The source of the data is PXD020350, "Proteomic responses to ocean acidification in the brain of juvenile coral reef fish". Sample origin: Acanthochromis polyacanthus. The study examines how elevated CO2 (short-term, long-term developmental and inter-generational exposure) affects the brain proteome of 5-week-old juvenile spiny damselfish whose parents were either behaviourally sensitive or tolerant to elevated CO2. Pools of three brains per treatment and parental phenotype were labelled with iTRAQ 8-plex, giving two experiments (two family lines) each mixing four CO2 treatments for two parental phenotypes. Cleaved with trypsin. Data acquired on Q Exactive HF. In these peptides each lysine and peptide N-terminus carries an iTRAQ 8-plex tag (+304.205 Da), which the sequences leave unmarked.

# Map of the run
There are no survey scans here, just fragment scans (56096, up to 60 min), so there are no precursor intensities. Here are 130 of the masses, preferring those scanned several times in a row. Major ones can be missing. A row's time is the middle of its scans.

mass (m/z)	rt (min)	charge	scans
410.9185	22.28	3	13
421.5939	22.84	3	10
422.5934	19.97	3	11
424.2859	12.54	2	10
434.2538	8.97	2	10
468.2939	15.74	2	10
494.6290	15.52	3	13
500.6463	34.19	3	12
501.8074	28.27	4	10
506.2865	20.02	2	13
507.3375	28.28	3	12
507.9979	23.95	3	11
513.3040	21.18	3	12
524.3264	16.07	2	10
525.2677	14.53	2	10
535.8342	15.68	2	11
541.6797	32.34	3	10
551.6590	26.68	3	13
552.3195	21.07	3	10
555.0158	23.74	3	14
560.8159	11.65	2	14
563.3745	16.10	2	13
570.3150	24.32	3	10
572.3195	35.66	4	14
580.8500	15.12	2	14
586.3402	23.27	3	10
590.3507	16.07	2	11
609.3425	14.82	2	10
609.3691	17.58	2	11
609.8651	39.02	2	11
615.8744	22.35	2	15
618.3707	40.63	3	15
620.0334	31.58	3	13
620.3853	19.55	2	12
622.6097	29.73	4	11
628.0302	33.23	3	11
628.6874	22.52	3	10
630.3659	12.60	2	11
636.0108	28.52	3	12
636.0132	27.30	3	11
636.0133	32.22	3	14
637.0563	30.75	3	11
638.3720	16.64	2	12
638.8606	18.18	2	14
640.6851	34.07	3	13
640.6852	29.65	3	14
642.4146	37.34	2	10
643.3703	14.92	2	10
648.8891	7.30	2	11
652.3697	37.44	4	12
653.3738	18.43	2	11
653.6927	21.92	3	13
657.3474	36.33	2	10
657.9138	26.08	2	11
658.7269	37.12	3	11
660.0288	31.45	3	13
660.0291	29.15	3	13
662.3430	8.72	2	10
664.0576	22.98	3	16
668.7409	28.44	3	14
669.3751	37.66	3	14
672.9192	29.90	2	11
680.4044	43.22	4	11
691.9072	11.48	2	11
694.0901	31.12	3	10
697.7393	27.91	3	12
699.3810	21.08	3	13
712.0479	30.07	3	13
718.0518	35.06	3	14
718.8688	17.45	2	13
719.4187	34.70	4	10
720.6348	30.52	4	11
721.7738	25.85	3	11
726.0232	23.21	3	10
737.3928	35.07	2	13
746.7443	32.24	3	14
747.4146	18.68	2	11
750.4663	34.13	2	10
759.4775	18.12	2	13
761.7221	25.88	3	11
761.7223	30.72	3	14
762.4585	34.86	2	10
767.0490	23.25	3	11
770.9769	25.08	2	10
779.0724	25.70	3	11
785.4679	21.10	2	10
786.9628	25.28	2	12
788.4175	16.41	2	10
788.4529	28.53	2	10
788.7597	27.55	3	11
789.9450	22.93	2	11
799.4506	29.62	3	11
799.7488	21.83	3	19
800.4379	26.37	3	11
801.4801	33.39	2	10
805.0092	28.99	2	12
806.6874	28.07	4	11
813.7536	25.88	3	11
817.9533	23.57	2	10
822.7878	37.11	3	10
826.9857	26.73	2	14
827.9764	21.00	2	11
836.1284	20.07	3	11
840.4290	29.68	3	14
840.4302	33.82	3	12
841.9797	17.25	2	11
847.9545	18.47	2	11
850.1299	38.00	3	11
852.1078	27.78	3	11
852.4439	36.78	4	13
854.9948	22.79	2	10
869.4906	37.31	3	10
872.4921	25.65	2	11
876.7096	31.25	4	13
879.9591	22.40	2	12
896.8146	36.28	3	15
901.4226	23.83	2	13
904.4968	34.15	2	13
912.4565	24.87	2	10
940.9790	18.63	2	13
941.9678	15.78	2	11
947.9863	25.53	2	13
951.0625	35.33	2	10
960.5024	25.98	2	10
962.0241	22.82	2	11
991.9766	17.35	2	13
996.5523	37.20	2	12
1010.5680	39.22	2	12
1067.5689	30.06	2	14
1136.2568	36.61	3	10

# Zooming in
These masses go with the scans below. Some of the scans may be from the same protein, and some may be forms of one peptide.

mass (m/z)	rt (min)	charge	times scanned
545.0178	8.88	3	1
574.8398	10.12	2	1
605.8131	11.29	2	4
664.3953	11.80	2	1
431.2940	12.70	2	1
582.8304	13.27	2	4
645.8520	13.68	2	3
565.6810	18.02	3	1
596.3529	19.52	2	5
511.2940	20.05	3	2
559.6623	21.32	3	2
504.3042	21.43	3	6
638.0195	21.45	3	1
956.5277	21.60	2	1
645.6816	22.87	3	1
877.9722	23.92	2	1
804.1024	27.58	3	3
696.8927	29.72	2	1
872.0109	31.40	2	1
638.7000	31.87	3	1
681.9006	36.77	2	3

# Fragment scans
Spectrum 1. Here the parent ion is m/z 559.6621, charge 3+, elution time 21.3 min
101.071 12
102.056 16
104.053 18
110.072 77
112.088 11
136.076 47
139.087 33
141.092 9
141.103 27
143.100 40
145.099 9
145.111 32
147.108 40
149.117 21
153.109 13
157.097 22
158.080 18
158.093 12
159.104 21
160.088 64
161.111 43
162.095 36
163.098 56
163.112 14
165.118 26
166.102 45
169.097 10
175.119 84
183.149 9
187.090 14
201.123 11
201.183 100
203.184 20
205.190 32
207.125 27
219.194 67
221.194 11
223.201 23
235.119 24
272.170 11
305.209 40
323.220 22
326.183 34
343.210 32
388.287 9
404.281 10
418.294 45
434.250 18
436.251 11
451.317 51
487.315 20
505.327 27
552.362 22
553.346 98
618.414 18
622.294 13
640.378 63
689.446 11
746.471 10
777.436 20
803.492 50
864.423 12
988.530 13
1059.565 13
Hits: {"LSLAGGPHSPLPAR": "secure, 99%"}
Source protein: SRC kinase signaling inhibitor 1 (A0A3Q1G8I4)
Matched peaks:
mz,ion
175.119,y1
343.210,y3
553.346,y5
640.378,y6
777.436,y7
988.530,y10
1059.565,y11
418.294,b1
505.327,b2
618.414,b3
689.446,b4
746.471,b5
803.492,b6
158.093,y1-17
326.183,y3-17
487.315,b2-18
110.072,imm(H)
112.088,imm(R-17)

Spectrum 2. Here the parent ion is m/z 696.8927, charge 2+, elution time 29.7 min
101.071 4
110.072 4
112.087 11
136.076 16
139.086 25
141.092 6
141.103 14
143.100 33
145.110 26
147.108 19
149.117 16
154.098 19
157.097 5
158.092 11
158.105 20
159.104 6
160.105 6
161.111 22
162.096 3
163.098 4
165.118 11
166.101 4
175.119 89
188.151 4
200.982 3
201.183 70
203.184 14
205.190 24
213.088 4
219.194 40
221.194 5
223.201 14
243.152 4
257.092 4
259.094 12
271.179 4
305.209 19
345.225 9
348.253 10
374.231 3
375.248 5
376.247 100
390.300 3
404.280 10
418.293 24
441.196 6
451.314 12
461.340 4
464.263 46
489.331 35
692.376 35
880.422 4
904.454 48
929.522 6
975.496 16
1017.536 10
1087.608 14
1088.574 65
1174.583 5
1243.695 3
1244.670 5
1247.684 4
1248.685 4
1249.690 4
Hits: {"AIPDLDFAAR": "secure, 98%"}
Source protein: SRC kinase signaling inhibitor 1 (A0A3Q1G8I4)
Matched peaks:
mz,ion
175.119,y1
464.263,y4
692.376,y6
904.454,y8
1017.536,y9
376.247,b1
489.331,b2
929.522,b6
158.092,y1-17
348.253,a1
461.340,a2
441.196,int(PDLD)
112.087,imm(R-17)

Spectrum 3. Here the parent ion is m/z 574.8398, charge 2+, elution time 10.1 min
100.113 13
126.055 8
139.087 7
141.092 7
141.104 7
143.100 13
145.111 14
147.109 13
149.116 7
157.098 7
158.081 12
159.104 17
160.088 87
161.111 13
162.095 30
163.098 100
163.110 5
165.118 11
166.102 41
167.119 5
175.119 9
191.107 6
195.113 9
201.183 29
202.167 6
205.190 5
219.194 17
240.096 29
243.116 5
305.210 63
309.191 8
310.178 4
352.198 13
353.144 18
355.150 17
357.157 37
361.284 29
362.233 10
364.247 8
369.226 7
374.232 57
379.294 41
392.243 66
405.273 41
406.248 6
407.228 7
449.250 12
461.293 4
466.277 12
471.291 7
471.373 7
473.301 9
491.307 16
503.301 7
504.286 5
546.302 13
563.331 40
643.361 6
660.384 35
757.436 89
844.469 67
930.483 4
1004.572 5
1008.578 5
Hits: {"SPPPPPPR": "secure, 99%"}
Source protein: SRC kinase signaling inhibitor 1 (A0A3Q1G8I4)
Matched peaks:
mz,ion
175.119,y1
369.226,y3
466.277,y4
563.331,y5
660.384,y6
757.436,y7
392.243,b1
352.198,y3-17
449.250,y4-17
546.302,y5-17
643.361,y6-17
471.291,b2-18
364.247,a1

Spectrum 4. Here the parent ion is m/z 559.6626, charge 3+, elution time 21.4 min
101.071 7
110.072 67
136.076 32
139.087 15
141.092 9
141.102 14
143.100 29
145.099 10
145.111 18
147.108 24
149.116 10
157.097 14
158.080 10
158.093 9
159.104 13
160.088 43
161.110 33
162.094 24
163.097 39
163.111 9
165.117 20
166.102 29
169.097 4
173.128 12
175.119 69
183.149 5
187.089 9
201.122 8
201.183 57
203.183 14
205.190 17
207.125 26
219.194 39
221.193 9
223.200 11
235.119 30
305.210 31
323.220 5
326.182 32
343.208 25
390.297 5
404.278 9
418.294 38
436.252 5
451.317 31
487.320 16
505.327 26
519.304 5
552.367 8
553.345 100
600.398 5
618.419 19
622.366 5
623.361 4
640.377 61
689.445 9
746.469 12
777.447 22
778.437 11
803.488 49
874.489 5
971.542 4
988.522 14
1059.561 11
Same precursor as scan 1 and at about the same time. Shared peaks include scan 1's b6, y1, y3, y5, y6, y7, y10 and y11.
Hits: {"LSLAGGPHSPLPAR": "secure, 99%"}
Source protein: SRC kinase signaling inhibitor 1 (A0A3Q1G8I4)
Matched peaks:
mz,ion
175.119,y1
343.208,y3
553.345,y5
640.377,y6
777.447,y7
874.489,y8
988.522,y10
1059.561,y11
418.294,b1
505.327,b2
618.419,b3
689.445,b4
746.469,b5
803.488,b6
519.304,b8^2+
158.093,y1-17
326.182,y3-17
622.366,y6-18
623.361,y6-17
487.320,b2-18
600.398,b3-18
390.297,a1
141.102,int(PA-28)
169.097,int(PA)
173.128,int(SL-28)
201.122,int(SL)
207.125,int(PH-28)
235.119,int(PH)
110.072,imm(H)
305.210,whole tag

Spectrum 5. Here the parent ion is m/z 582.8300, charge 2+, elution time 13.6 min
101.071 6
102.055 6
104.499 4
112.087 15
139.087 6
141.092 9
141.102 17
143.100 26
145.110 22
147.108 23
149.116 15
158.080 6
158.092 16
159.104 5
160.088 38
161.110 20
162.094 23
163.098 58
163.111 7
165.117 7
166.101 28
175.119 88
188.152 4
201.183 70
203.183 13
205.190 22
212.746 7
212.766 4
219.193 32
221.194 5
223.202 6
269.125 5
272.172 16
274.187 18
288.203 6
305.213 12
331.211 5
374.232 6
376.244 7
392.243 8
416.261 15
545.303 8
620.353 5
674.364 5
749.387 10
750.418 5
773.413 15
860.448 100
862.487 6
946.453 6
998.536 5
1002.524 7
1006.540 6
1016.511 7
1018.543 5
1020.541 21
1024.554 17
Hits: {"SVEELQR": "probable, 95%"}
Source protein: SRC kinase signaling inhibitor 1 (A0A3Q1G8I4)
Matched peaks:
mz,ion
175.119,y1
416.261,y3
545.303,y4
773.413,y6
392.243,b1
620.353,b3
862.487,b5
158.092,y1-17
101.071,imm(Q)
102.055,imm(E)
112.087,imm(R-17)
305.213,whole tag

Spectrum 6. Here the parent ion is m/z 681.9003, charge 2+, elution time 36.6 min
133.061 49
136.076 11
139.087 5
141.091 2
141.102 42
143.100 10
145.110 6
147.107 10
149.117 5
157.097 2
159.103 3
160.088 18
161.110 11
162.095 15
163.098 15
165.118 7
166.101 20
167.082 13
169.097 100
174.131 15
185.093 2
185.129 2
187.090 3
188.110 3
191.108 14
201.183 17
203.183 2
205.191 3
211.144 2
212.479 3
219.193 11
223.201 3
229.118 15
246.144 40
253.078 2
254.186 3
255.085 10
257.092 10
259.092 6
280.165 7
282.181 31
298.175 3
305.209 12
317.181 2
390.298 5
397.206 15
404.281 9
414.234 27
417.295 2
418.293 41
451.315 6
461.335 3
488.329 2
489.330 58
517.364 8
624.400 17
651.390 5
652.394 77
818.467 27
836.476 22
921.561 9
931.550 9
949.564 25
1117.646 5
Hits: {"LAYPSLPALN": "secure, 99%"}
Source protein: Neuronal intermediate filament family member 2 (A0A3Q1G6P4)
Matched peaks:
mz,ion
133.061,y1
246.144,y2
317.181,y3
414.234,y4
418.293,b1
489.330,b2
652.394,b3
836.476,b5
949.564,b6
1117.646,b8
229.118,y2-17
397.206,y4-17
818.467,b5-18
931.550,b6-18
390.298,a1
461.335,a2
624.400,a3
921.561,a6
141.102,int(PA-28)
157.097,int(PS-28)
167.082,int(PS-18)
169.097,int(PA)
185.093,int(PS)
185.129,int(AL)
211.144,int(LP)
280.165,int(PSL-18)
282.181,int(LPA)
298.175,int(PSL)
136.076,imm(Y)
305.209,whole tag

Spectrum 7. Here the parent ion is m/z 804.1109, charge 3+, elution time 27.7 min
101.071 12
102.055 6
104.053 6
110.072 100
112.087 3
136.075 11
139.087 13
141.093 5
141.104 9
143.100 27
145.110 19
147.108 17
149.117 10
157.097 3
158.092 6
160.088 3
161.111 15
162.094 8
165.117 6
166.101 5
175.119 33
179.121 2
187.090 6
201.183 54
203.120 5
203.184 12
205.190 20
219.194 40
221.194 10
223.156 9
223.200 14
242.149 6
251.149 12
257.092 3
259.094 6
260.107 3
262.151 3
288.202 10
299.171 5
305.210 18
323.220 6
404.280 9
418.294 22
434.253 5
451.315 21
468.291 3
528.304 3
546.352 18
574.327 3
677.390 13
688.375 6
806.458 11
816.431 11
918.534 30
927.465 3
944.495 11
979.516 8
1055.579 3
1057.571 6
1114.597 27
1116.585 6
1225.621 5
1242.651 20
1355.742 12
Hits: {"LQMQLHLQGLQQNTNALR": "secure, 99%"}
Source protein: SRC kinase signaling inhibitor 1 (A0A3Q1G8I4)
Matched peaks:
mz,ion
175.119,y1
288.202,y2
574.327,y5
688.375,y6
816.431,y7
944.495,y8
1057.571,y9
1114.597,y10
1242.651,y11
1355.742,y12
418.294,b1
546.352,b2
677.390,b3
918.534,b5
1055.579,b6
528.304,b6^2+
158.092,y1-17
927.465,y8-17
1225.621,y11-17
223.156,int(LH-28)
242.149,int(QL)
251.149,int(LH)
260.107,int(QM)
299.171,int(LQG)
101.071,imm(Q)
104.053,imm(M)
110.072,imm(H)
112.087,imm(R-17)
305.210,whole tag

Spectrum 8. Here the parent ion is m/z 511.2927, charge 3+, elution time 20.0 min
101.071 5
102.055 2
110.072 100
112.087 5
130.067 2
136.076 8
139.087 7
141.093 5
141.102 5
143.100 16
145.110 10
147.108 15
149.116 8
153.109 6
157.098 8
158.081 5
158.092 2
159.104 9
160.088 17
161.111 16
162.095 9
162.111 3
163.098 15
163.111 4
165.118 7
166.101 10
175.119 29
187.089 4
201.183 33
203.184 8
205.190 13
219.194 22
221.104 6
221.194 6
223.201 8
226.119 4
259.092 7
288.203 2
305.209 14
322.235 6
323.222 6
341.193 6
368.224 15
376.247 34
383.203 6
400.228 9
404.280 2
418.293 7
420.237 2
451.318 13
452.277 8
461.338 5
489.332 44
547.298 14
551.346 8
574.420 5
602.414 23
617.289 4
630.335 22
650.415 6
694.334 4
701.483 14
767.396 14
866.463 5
Hits: {"ALIVHM[+15.9949]FPQR": "secure, 99%"}
Source protein: SRC kinase signaling inhibitor 1 (A0A3Q1G8I4)
Matched peaks:
mz,ion
175.119,y1
400.228,y3
547.298,y4
694.334,y5
376.247,b1
489.332,b2
602.414,b3
701.483,b4
158.092,y1-17
383.203,y3-17
630.335,y5-64
767.396,y6-64
866.463,y7-64
461.338,a2
574.420,a3
101.071,imm(Q)
110.072,imm(H)
112.087,imm(R-17)
305.209,whole tag

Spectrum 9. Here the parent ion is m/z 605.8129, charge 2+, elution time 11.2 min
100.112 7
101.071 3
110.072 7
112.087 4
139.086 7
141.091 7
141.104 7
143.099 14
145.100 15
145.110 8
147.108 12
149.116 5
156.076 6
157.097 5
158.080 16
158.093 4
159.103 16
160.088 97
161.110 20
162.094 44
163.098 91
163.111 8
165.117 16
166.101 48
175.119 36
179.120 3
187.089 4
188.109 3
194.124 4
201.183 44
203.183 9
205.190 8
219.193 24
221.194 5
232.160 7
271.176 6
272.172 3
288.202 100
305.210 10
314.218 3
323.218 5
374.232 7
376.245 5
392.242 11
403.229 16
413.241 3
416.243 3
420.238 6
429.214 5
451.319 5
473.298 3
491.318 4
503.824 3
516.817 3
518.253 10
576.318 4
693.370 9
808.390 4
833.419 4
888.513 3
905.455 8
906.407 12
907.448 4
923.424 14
Hits: {"SAETDDLR": "secure, 99%"}
Source protein: Serine/threonine-protein phosphatase 1 regulatory subunit 10 (A0A3Q1EH01)
Matched peaks:
mz,ion
175.119,y1
288.202,y2
403.229,y3
518.253,y4
392.242,b1
693.370,b4
808.390,b5
923.424,b6
158.093,y1-17
271.176,y2-17
112.087,imm(R-17)
305.210,whole tag

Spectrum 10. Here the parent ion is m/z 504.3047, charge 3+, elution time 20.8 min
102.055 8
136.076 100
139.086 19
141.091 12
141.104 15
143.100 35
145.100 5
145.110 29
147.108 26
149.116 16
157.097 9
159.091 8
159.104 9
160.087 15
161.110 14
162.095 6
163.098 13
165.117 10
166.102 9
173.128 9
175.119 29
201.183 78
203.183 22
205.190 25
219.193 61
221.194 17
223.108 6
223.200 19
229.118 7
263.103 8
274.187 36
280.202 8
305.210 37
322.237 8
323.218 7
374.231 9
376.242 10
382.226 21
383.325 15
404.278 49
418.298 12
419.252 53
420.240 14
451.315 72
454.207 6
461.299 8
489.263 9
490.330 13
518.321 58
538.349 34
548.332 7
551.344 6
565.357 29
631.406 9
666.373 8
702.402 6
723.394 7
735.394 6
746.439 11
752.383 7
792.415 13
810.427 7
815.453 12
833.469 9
Hits: {"NVIDSLNK": "secure, 99%"}
Source protein: Neuronal intermediate filament family member 2 (A0A3Q1G6P4)
Matched peaks:
mz,ion
451.315,y1
565.357,y2
419.252,b1
518.321,b2
631.406,b3
746.439,b4
833.469,b5
548.332,y2-17
374.231,y4-18^2+
815.453,b5-18
490.330,a2
305.210,whole tag

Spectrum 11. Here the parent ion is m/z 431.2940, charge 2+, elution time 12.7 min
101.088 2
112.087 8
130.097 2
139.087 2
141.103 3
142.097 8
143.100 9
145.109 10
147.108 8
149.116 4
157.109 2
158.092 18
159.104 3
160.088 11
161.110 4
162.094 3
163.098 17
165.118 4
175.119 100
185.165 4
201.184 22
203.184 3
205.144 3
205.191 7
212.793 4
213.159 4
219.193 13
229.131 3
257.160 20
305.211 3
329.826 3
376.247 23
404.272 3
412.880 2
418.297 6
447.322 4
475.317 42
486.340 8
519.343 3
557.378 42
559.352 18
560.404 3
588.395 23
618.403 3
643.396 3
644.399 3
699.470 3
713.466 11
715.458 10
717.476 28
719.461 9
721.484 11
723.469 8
Hits: no confident match

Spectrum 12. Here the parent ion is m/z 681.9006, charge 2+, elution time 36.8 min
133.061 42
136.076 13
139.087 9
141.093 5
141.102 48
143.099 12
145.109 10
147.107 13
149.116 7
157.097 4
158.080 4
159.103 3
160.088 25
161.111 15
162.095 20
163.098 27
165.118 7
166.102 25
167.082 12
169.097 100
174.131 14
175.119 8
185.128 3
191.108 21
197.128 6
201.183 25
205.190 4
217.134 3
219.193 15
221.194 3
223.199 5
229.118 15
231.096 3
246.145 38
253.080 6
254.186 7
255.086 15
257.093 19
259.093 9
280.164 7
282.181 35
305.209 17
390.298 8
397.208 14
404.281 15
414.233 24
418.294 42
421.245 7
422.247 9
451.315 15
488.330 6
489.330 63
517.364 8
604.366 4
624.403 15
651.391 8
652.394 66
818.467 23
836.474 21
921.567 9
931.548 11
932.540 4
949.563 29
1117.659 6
Same precursor as scan 6 and at about the same time. Shared peaks include that scan's b2, b3, b5, b6, b8, y1, y2 and y4.
Hits: {"LAYPSLPALN": "secure, 99%"}
Source protein: Neuronal intermediate filament family member 2 (A0A3Q1G6P4)
Matched peaks:
mz,ion
133.061,y1
246.145,y2
414.233,y4
418.294,b1
489.330,b2
652.394,b3
836.474,b5
949.563,b6
1117.659,b8
229.118,y2-17
397.208,y4-17
818.467,b5-18
931.548,b6-18
390.298,a1
624.403,a3
921.567,a6
282.181,int(LPA)
136.076,imm(Y)
305.209,whole tag

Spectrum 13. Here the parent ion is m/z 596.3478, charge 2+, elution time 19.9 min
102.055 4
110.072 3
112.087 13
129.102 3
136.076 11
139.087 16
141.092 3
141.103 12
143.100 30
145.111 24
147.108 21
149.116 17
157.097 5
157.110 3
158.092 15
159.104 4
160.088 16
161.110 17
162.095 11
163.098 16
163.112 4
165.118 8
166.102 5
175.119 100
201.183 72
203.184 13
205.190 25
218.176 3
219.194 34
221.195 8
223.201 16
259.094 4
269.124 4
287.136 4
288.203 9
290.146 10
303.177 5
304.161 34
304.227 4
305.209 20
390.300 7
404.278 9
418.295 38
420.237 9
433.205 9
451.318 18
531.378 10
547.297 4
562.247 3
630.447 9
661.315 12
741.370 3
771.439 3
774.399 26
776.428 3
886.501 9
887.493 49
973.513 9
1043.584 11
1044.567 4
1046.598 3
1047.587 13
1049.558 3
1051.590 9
Hits: {"LLVEEER": "secure, 99%"}
Source protein: SRC kinase signaling inhibitor 1 (A0A3Q1G8I4)
Matched peaks:
mz,ion
175.119,y1
304.161,y2
433.205,y3
562.247,y4
661.315,y5
774.399,y6
418.295,b1
531.378,b2
630.447,b3
157.110,y1-18
158.092,y1-17
287.136,y2-17
390.300,a1
102.055,imm(E)
112.087,imm(R-17)

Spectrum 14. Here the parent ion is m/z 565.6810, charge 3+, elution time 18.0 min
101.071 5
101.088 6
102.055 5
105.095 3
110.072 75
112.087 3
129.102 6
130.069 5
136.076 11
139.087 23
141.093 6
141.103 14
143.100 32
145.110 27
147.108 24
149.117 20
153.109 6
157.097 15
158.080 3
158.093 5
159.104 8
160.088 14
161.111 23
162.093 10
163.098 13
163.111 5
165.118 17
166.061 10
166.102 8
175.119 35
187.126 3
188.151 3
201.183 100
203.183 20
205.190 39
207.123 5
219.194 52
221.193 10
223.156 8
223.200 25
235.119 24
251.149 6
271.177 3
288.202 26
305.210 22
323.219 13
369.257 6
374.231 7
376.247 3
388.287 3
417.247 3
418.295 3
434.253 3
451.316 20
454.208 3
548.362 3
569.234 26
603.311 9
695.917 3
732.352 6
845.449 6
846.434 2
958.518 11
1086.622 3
Hits: {"KLLEGEEIR": "probable, 90%"}
Source protein: Neuronal intermediate filament family member 2 (A0A3Q1G6P4)
Matched peaks:
mz,ion
175.119,y1
288.202,y2
417.247,y3
603.311,y5
732.352,y6
845.449,y7
958.518,y8
369.257,b1^2+
158.093,y1-17
271.177,y2-17
102.055,imm(E)
112.087,imm(R-17)

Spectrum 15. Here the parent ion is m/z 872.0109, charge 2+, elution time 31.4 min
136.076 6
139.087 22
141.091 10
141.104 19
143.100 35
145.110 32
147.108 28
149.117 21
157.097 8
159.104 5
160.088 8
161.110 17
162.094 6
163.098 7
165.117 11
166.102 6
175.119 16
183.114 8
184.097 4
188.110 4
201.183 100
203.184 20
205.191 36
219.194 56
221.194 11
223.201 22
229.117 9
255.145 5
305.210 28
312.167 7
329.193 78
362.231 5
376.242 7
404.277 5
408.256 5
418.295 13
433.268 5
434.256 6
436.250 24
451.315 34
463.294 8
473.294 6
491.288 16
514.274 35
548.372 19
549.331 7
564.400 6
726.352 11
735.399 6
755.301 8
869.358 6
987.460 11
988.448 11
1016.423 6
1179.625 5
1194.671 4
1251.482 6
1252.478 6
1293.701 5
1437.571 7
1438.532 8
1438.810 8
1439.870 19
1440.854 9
Hits: {"MLGETLTELK": "probable, 90%"}
Source protein: SRC kinase signaling inhibitor 1 (A0A3Q1G8I4)
Matched peaks:
mz,ion
451.315,y1
564.400,y2
1194.671,y8
436.250,b1
549.331,b2
735.399,b4
1179.625,b8
408.256,a1
305.210,whole tag

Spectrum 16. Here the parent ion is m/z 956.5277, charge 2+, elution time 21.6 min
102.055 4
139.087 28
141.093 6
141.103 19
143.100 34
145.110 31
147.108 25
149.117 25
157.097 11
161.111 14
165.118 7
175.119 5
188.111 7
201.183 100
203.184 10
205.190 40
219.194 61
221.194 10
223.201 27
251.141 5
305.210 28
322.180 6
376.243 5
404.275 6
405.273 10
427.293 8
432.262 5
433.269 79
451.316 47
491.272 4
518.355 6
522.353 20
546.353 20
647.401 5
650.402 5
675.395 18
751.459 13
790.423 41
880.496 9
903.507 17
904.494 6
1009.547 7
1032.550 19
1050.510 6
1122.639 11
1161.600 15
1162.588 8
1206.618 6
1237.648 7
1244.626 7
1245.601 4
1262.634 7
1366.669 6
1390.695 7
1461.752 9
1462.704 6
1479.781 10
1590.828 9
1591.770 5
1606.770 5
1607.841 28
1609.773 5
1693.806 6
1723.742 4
Hits: {"QLEDLEETQAK": "secure, 99%"}
Source protein: Neuronal intermediate filament family member 2 (A0A3Q1G6P4)
Matched peaks:
mz,ion
451.316,y1
522.353,y2
751.459,y4
880.496,y5
1009.547,y6
1122.639,y7
1237.648,y8
1479.781,y10
433.269,b1
546.353,b2
675.395,b3
790.423,b4
903.507,b5
1032.550,b6
1161.600,b7
1262.634,b8
1390.695,b9
1244.626,b8-18
1245.601,b8-17
405.273,a1
518.355,a2
647.401,a3
102.055,imm(E)
305.210,whole tag

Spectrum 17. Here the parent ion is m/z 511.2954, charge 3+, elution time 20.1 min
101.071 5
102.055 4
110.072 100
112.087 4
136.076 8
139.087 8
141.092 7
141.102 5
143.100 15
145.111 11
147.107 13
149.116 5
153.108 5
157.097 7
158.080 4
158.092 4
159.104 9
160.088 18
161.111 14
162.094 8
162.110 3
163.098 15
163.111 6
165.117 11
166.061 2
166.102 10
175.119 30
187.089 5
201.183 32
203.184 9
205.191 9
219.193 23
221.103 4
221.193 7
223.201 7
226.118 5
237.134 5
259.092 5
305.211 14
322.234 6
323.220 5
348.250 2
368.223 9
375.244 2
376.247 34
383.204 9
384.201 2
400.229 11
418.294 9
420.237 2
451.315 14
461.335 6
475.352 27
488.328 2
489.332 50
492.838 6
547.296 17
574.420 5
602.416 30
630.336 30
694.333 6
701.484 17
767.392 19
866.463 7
The same precursor as scan 8 and at about the same time. The peaks in common include scan 8's b1, b2, b3, b4, y1, y3, y4 and y5.
Hits: {"ALIVHM[+15.9949]FPQR": "secure, 99%"}
Source protein: SRC kinase signaling inhibitor 1 (A0A3Q1G8I4)
Matched peaks:
mz,ion
175.119,y1
400.229,y3
547.296,y4
694.333,y5
376.247,b1
489.332,b2
602.416,b3
701.484,b4
158.092,y1-17
383.204,y3-17
630.336,y5-64
767.392,y6-64
866.463,y7-64
348.250,a1
461.335,a2
574.420,a3
226.118,int(PQ)
237.134,int(VH)
101.071,imm(Q)
110.072,imm(H)
112.087,imm(R-17)
305.211,whole tag

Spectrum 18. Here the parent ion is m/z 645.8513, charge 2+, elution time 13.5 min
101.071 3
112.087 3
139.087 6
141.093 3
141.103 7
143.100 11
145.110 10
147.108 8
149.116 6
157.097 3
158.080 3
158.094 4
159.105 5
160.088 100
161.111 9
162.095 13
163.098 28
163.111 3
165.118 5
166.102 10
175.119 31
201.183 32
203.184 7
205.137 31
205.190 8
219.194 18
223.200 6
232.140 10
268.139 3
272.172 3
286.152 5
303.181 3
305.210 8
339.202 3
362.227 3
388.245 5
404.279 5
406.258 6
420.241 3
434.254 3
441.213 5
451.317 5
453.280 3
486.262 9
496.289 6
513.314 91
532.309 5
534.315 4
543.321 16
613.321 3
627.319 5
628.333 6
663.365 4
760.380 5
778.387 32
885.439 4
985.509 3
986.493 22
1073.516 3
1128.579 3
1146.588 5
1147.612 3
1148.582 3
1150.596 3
Hits: {"TQEDPLQR": "secure, 99%"}
Source protein: SRC kinase signaling inhibitor 1 (A0A3Q1G8I4)
Matched peaks:
mz,ion
175.119,y1
303.181,y2
513.314,y4
628.333,y5
885.439,y7
406.258,b1
534.315,b2
663.365,b3
778.387,b4
158.094,y1-17
286.152,y2-17
496.289,y4-17
760.380,b4-18
339.202,int(PLQ)
101.071,imm(Q)
112.087,imm(R-17)
305.210,whole tag

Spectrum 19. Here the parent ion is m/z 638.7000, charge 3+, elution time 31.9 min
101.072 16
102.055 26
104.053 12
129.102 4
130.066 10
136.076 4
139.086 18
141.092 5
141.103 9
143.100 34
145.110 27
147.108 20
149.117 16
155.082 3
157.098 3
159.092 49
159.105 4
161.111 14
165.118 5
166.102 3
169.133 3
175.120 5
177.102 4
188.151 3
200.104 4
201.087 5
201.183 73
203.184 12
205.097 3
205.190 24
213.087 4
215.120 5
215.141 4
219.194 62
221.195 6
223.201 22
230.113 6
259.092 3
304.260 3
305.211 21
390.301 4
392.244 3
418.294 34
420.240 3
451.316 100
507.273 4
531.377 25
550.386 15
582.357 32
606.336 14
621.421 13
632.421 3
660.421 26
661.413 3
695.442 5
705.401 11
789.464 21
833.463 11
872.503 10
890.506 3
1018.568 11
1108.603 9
Hits: {"LLEETQAELMK selected as M+1": "secure, 99%"}
Source protein: SRC kinase signaling inhibitor 1 (A0A3Q1G8I4)
Matched peaks:
mz,ion
451.316,y1
582.357,y2
695.442,y3
418.294,b1
531.377,b2
660.421,b3
789.464,b4
890.506,b5
1018.568,b6
872.503,b5-18
390.301,a1
632.421,a3
101.072,imm(Q)
102.055,imm(E)
104.053,imm(M)
305.211,whole tag

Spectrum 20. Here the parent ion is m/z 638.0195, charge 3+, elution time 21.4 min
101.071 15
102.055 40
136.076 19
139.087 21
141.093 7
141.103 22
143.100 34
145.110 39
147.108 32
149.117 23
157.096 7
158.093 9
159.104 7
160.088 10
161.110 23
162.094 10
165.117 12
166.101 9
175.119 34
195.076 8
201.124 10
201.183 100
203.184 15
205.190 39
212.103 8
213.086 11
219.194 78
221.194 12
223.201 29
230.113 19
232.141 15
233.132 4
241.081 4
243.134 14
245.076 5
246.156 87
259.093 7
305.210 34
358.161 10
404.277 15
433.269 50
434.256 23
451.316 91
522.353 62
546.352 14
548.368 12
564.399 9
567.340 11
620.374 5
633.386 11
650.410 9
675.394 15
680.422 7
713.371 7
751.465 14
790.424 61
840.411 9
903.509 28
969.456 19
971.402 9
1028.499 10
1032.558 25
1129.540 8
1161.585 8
The same neutral mass as scan 16, in a different charge state and at about the same time. Shared peaks include scan 16's b2, b3, b4, b5, b7, y1, y2 and y4.
Hits: {"QLEDLEETQAK": "secure, 99%"}
Source protein: Neuronal intermediate filament family member 2 (A0A3Q1G6P4)
Matched peaks:
mz,ion
451.316,y1
522.353,y2
650.410,y3
751.465,y4
433.269,b1
546.352,b2
675.394,b3
790.424,b4
903.509,b5
1161.585,b7
633.386,y3-17
358.161,int(LED)
101.071,imm(Q)
102.055,imm(E)
305.210,whole tag

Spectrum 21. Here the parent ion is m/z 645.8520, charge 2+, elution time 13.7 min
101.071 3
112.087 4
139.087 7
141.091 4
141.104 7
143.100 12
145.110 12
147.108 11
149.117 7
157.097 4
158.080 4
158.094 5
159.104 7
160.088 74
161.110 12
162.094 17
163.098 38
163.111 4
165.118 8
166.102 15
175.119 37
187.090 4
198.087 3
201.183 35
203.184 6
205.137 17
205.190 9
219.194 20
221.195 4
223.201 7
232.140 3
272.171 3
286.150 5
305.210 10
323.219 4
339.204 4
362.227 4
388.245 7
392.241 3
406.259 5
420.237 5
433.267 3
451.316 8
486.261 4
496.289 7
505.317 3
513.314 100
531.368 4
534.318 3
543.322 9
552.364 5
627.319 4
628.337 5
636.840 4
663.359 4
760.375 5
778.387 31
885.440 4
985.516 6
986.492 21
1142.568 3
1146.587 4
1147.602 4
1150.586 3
The same precursor as scan 18 and at about the same time. Shared peaks include scan 18's b1, b2, b3, b4, y1, y4, y5 and y7.
Hits: {"TQEDPLQR": "secure, 99%"}
Source protein: SRC kinase signaling inhibitor 1 (A0A3Q1G8I4)
Matched peaks:
mz,ion
175.119,y1
513.314,y4
628.337,y5
885.440,y7
406.259,b1
534.318,b2
663.359,b3
778.387,b4
158.094,y1-17
286.150,y2-17
496.289,y4-17
760.375,b4-18
636.840,parent-18^2+
339.204,int(PLQ)
101.071,imm(Q)
112.087,imm(R-17)
305.210,whole tag

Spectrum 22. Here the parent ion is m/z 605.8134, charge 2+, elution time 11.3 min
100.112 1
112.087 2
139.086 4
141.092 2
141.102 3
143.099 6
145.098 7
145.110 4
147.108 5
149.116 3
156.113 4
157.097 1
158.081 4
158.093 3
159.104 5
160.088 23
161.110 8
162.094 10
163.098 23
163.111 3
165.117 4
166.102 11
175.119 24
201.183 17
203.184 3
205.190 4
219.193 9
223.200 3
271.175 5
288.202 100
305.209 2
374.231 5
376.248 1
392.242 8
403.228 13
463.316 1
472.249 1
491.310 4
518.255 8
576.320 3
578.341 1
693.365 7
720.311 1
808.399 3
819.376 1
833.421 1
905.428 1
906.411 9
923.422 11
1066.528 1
Same precursor as scan 9 and at about the same time. Recurring here: that scan's b1, b4, b5, b6, y1, y2, y3 and y4.
Hits: {"SAETDDLR": "secure, 99%"}
Source protein: Serine/threonine-protein phosphatase 1 regulatory subunit 10 (A0A3Q1EH01)
Matched peaks:
mz,ion
175.119,y1
288.202,y2
403.228,y3
518.255,y4
819.376,y7
392.242,b1
693.365,b4
808.399,b5
923.422,b6
158.093,y1-17
271.175,y2-17
112.087,imm(R-17)
305.209,whole tag

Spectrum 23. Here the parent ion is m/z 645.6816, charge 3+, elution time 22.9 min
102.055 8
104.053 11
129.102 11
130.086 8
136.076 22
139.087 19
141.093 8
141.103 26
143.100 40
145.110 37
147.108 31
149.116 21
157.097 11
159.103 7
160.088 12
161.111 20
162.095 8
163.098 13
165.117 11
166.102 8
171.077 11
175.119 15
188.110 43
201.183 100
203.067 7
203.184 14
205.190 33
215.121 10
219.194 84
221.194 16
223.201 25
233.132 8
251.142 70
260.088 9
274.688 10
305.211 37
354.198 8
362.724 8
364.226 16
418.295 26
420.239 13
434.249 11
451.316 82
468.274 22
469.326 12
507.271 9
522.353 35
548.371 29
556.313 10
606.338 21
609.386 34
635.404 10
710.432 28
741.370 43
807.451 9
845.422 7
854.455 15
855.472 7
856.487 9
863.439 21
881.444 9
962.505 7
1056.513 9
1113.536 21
Hits: {"DSVTSSVFGDSPK selected as M+1": "secure, 99%"}
Source protein: SRC kinase signaling inhibitor 1 (A0A3Q1G8I4)
Matched peaks:
mz,ion
451.316,y1
548.371,y2
274.688,y2^2+
635.404,y3
807.451,y5
420.239,b1
507.271,b2
606.338,b3
881.444,b6
863.439,b6-18
962.505,b7-18
305.211,whole tag

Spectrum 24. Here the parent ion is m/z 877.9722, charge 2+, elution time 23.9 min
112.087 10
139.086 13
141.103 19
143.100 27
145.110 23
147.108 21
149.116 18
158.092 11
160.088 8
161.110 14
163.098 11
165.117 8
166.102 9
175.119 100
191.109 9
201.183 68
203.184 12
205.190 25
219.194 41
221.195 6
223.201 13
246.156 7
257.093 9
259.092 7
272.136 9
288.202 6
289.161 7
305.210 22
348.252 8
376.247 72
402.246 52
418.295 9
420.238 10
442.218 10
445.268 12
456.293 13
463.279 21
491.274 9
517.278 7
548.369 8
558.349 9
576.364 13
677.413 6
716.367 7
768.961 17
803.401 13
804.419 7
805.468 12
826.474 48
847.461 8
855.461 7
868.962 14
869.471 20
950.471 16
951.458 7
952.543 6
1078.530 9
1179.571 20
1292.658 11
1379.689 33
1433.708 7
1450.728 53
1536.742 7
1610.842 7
Hits: {"ASLTQFSAQDINR": "secure, 99%"}
Source protein: SRC kinase signaling inhibitor 1 (A0A3Q1G8I4)
Matched peaks:
mz,ion
175.119,y1
289.161,y2
402.246,y3
517.278,y4
716.367,y6
803.401,y7
950.471,y8
1078.530,y9
1179.571,y10
1292.658,y11
1379.689,y12
376.247,b1
463.279,b2
576.364,b3
677.413,b4
805.468,b5
952.543,b6
158.092,y1-17
272.136,y2-17
445.268,b2-18
558.349,b3-18
348.252,a1
548.369,a3
868.962,parent-18^2+
112.087,imm(R-17)
305.210,whole tag
869.471,parent-18^2+ isotope

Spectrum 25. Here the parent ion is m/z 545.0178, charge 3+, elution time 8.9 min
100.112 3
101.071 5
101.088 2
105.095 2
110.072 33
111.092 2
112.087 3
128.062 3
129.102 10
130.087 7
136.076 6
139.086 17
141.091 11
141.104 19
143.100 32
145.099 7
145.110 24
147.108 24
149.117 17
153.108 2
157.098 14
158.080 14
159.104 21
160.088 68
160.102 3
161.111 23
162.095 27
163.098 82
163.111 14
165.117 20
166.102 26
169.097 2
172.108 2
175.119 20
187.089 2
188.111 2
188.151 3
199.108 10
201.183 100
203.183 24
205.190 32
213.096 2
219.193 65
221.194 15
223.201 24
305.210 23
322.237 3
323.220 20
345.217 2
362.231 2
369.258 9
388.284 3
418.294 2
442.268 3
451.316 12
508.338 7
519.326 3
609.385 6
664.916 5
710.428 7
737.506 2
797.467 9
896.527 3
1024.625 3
Hits: {"KVSTTGK": "probable, 90%"}
Source protein: Elongation factor 1-alpha (A0A3Q1ECI9)
Matched peaks:
mz,ion
451.316,y1
508.338,y2
609.385,y3
710.428,y4
797.467,y5
896.527,y6
737.506,b1
369.258,b1^2+
305.210,whole tag

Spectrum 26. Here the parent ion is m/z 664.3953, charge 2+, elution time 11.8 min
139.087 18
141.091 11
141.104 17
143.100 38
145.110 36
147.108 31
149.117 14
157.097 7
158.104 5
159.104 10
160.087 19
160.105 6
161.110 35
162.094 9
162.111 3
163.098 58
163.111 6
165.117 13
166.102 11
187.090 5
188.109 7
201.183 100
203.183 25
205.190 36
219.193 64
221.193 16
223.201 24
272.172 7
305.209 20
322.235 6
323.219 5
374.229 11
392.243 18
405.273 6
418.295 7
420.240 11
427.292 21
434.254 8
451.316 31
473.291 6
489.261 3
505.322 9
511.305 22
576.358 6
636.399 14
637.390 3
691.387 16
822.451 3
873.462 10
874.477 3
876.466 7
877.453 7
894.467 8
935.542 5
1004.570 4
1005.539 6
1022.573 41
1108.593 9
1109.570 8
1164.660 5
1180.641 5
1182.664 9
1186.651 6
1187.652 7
Hits: no confident match

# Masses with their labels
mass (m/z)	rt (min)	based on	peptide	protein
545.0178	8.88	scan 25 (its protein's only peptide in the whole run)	KVSTTGK	Elongation factor 1-alpha (A0A3Q1ECI9) (rests on one peptide)
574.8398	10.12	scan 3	SPPPPPPR	SRC kinase signaling inhibitor 1 (A0A3Q1G8I4)
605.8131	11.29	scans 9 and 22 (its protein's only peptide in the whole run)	SAETDDLR	Serine/threonine-protein phosphatase 1 regulatory subunit 10 (A0A3Q1EH01) (rests on one peptide)
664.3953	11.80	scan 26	unknown	-
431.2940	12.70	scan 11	unknown	-
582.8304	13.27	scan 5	SVEELQR	SRC kinase signaling inhibitor 1 (A0A3Q1G8I4)
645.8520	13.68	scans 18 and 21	TQEDPLQR	SRC kinase signaling inhibitor 1 (A0A3Q1G8I4)
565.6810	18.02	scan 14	KLLEGEEIR	Neuronal intermediate filament family member 2 (A0A3Q1G6P4)
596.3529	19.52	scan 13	LLVEEER	SRC kinase signaling inhibitor 1 (A0A3Q1G8I4)
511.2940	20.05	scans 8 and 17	ALIVHM[+15.9949]FPQR	SRC kinase signaling inhibitor 1 (A0A3Q1G8I4)
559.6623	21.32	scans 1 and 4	LSLAGGPHSPLPAR	SRC kinase signaling inhibitor 1 (A0A3Q1G8I4)
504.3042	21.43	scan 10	NVIDSLNK	Neuronal intermediate filament family member 2 (A0A3Q1G6P4)
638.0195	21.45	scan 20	QLEDLEETQAK	Neuronal intermediate filament family member 2 (A0A3Q1G6P4)
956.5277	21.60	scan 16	QLEDLEETQAK	Neuronal intermediate filament family member 2 (A0A3Q1G6P4)
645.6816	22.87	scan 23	DSVTSSVFGDSPK selected as M+1	SRC kinase signaling inhibitor 1 (A0A3Q1G8I4)
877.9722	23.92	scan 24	ASLTQFSAQDINR	SRC kinase signaling inhibitor 1 (A0A3Q1G8I4)
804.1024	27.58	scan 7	LQMQLHLQGLQQNTNALR	SRC kinase signaling inhibitor 1 (A0A3Q1G8I4)
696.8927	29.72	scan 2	AIPDLDFAAR	SRC kinase signaling inhibitor 1 (A0A3Q1G8I4)
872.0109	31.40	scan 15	MLGETLTELK	SRC kinase signaling inhibitor 1 (A0A3Q1G8I4)
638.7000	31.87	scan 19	LLEETQAELMK selected as M+1	SRC kinase signaling inhibitor 1 (A0A3Q1G8I4)
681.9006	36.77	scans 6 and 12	LAYPSLPALN	Neuronal intermediate filament family member 2 (A0A3Q1G6P4)

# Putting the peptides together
- Scans 1, 2, 3, 4, 5, 7, 8, 13, 15, 17, 18, 19, 21, 23 and 24: 12 peptides of SRC kinase signaling inhibitor 1 (A0A3Q1G8I4). These scans cover residues 231-240, 446-459, 559-571, 690-707, 745-752, 755-761, 781-787, 810-819, 978-1011 and 1098-1105 of its 1257 residues.
- Scans 6, 10, 12, 14, 16 and 20: 4 peptides of Neuronal intermediate filament family member 2 (A0A3Q1G6P4). These scans cover residues 312-330 and 379-397 of its 397 residues.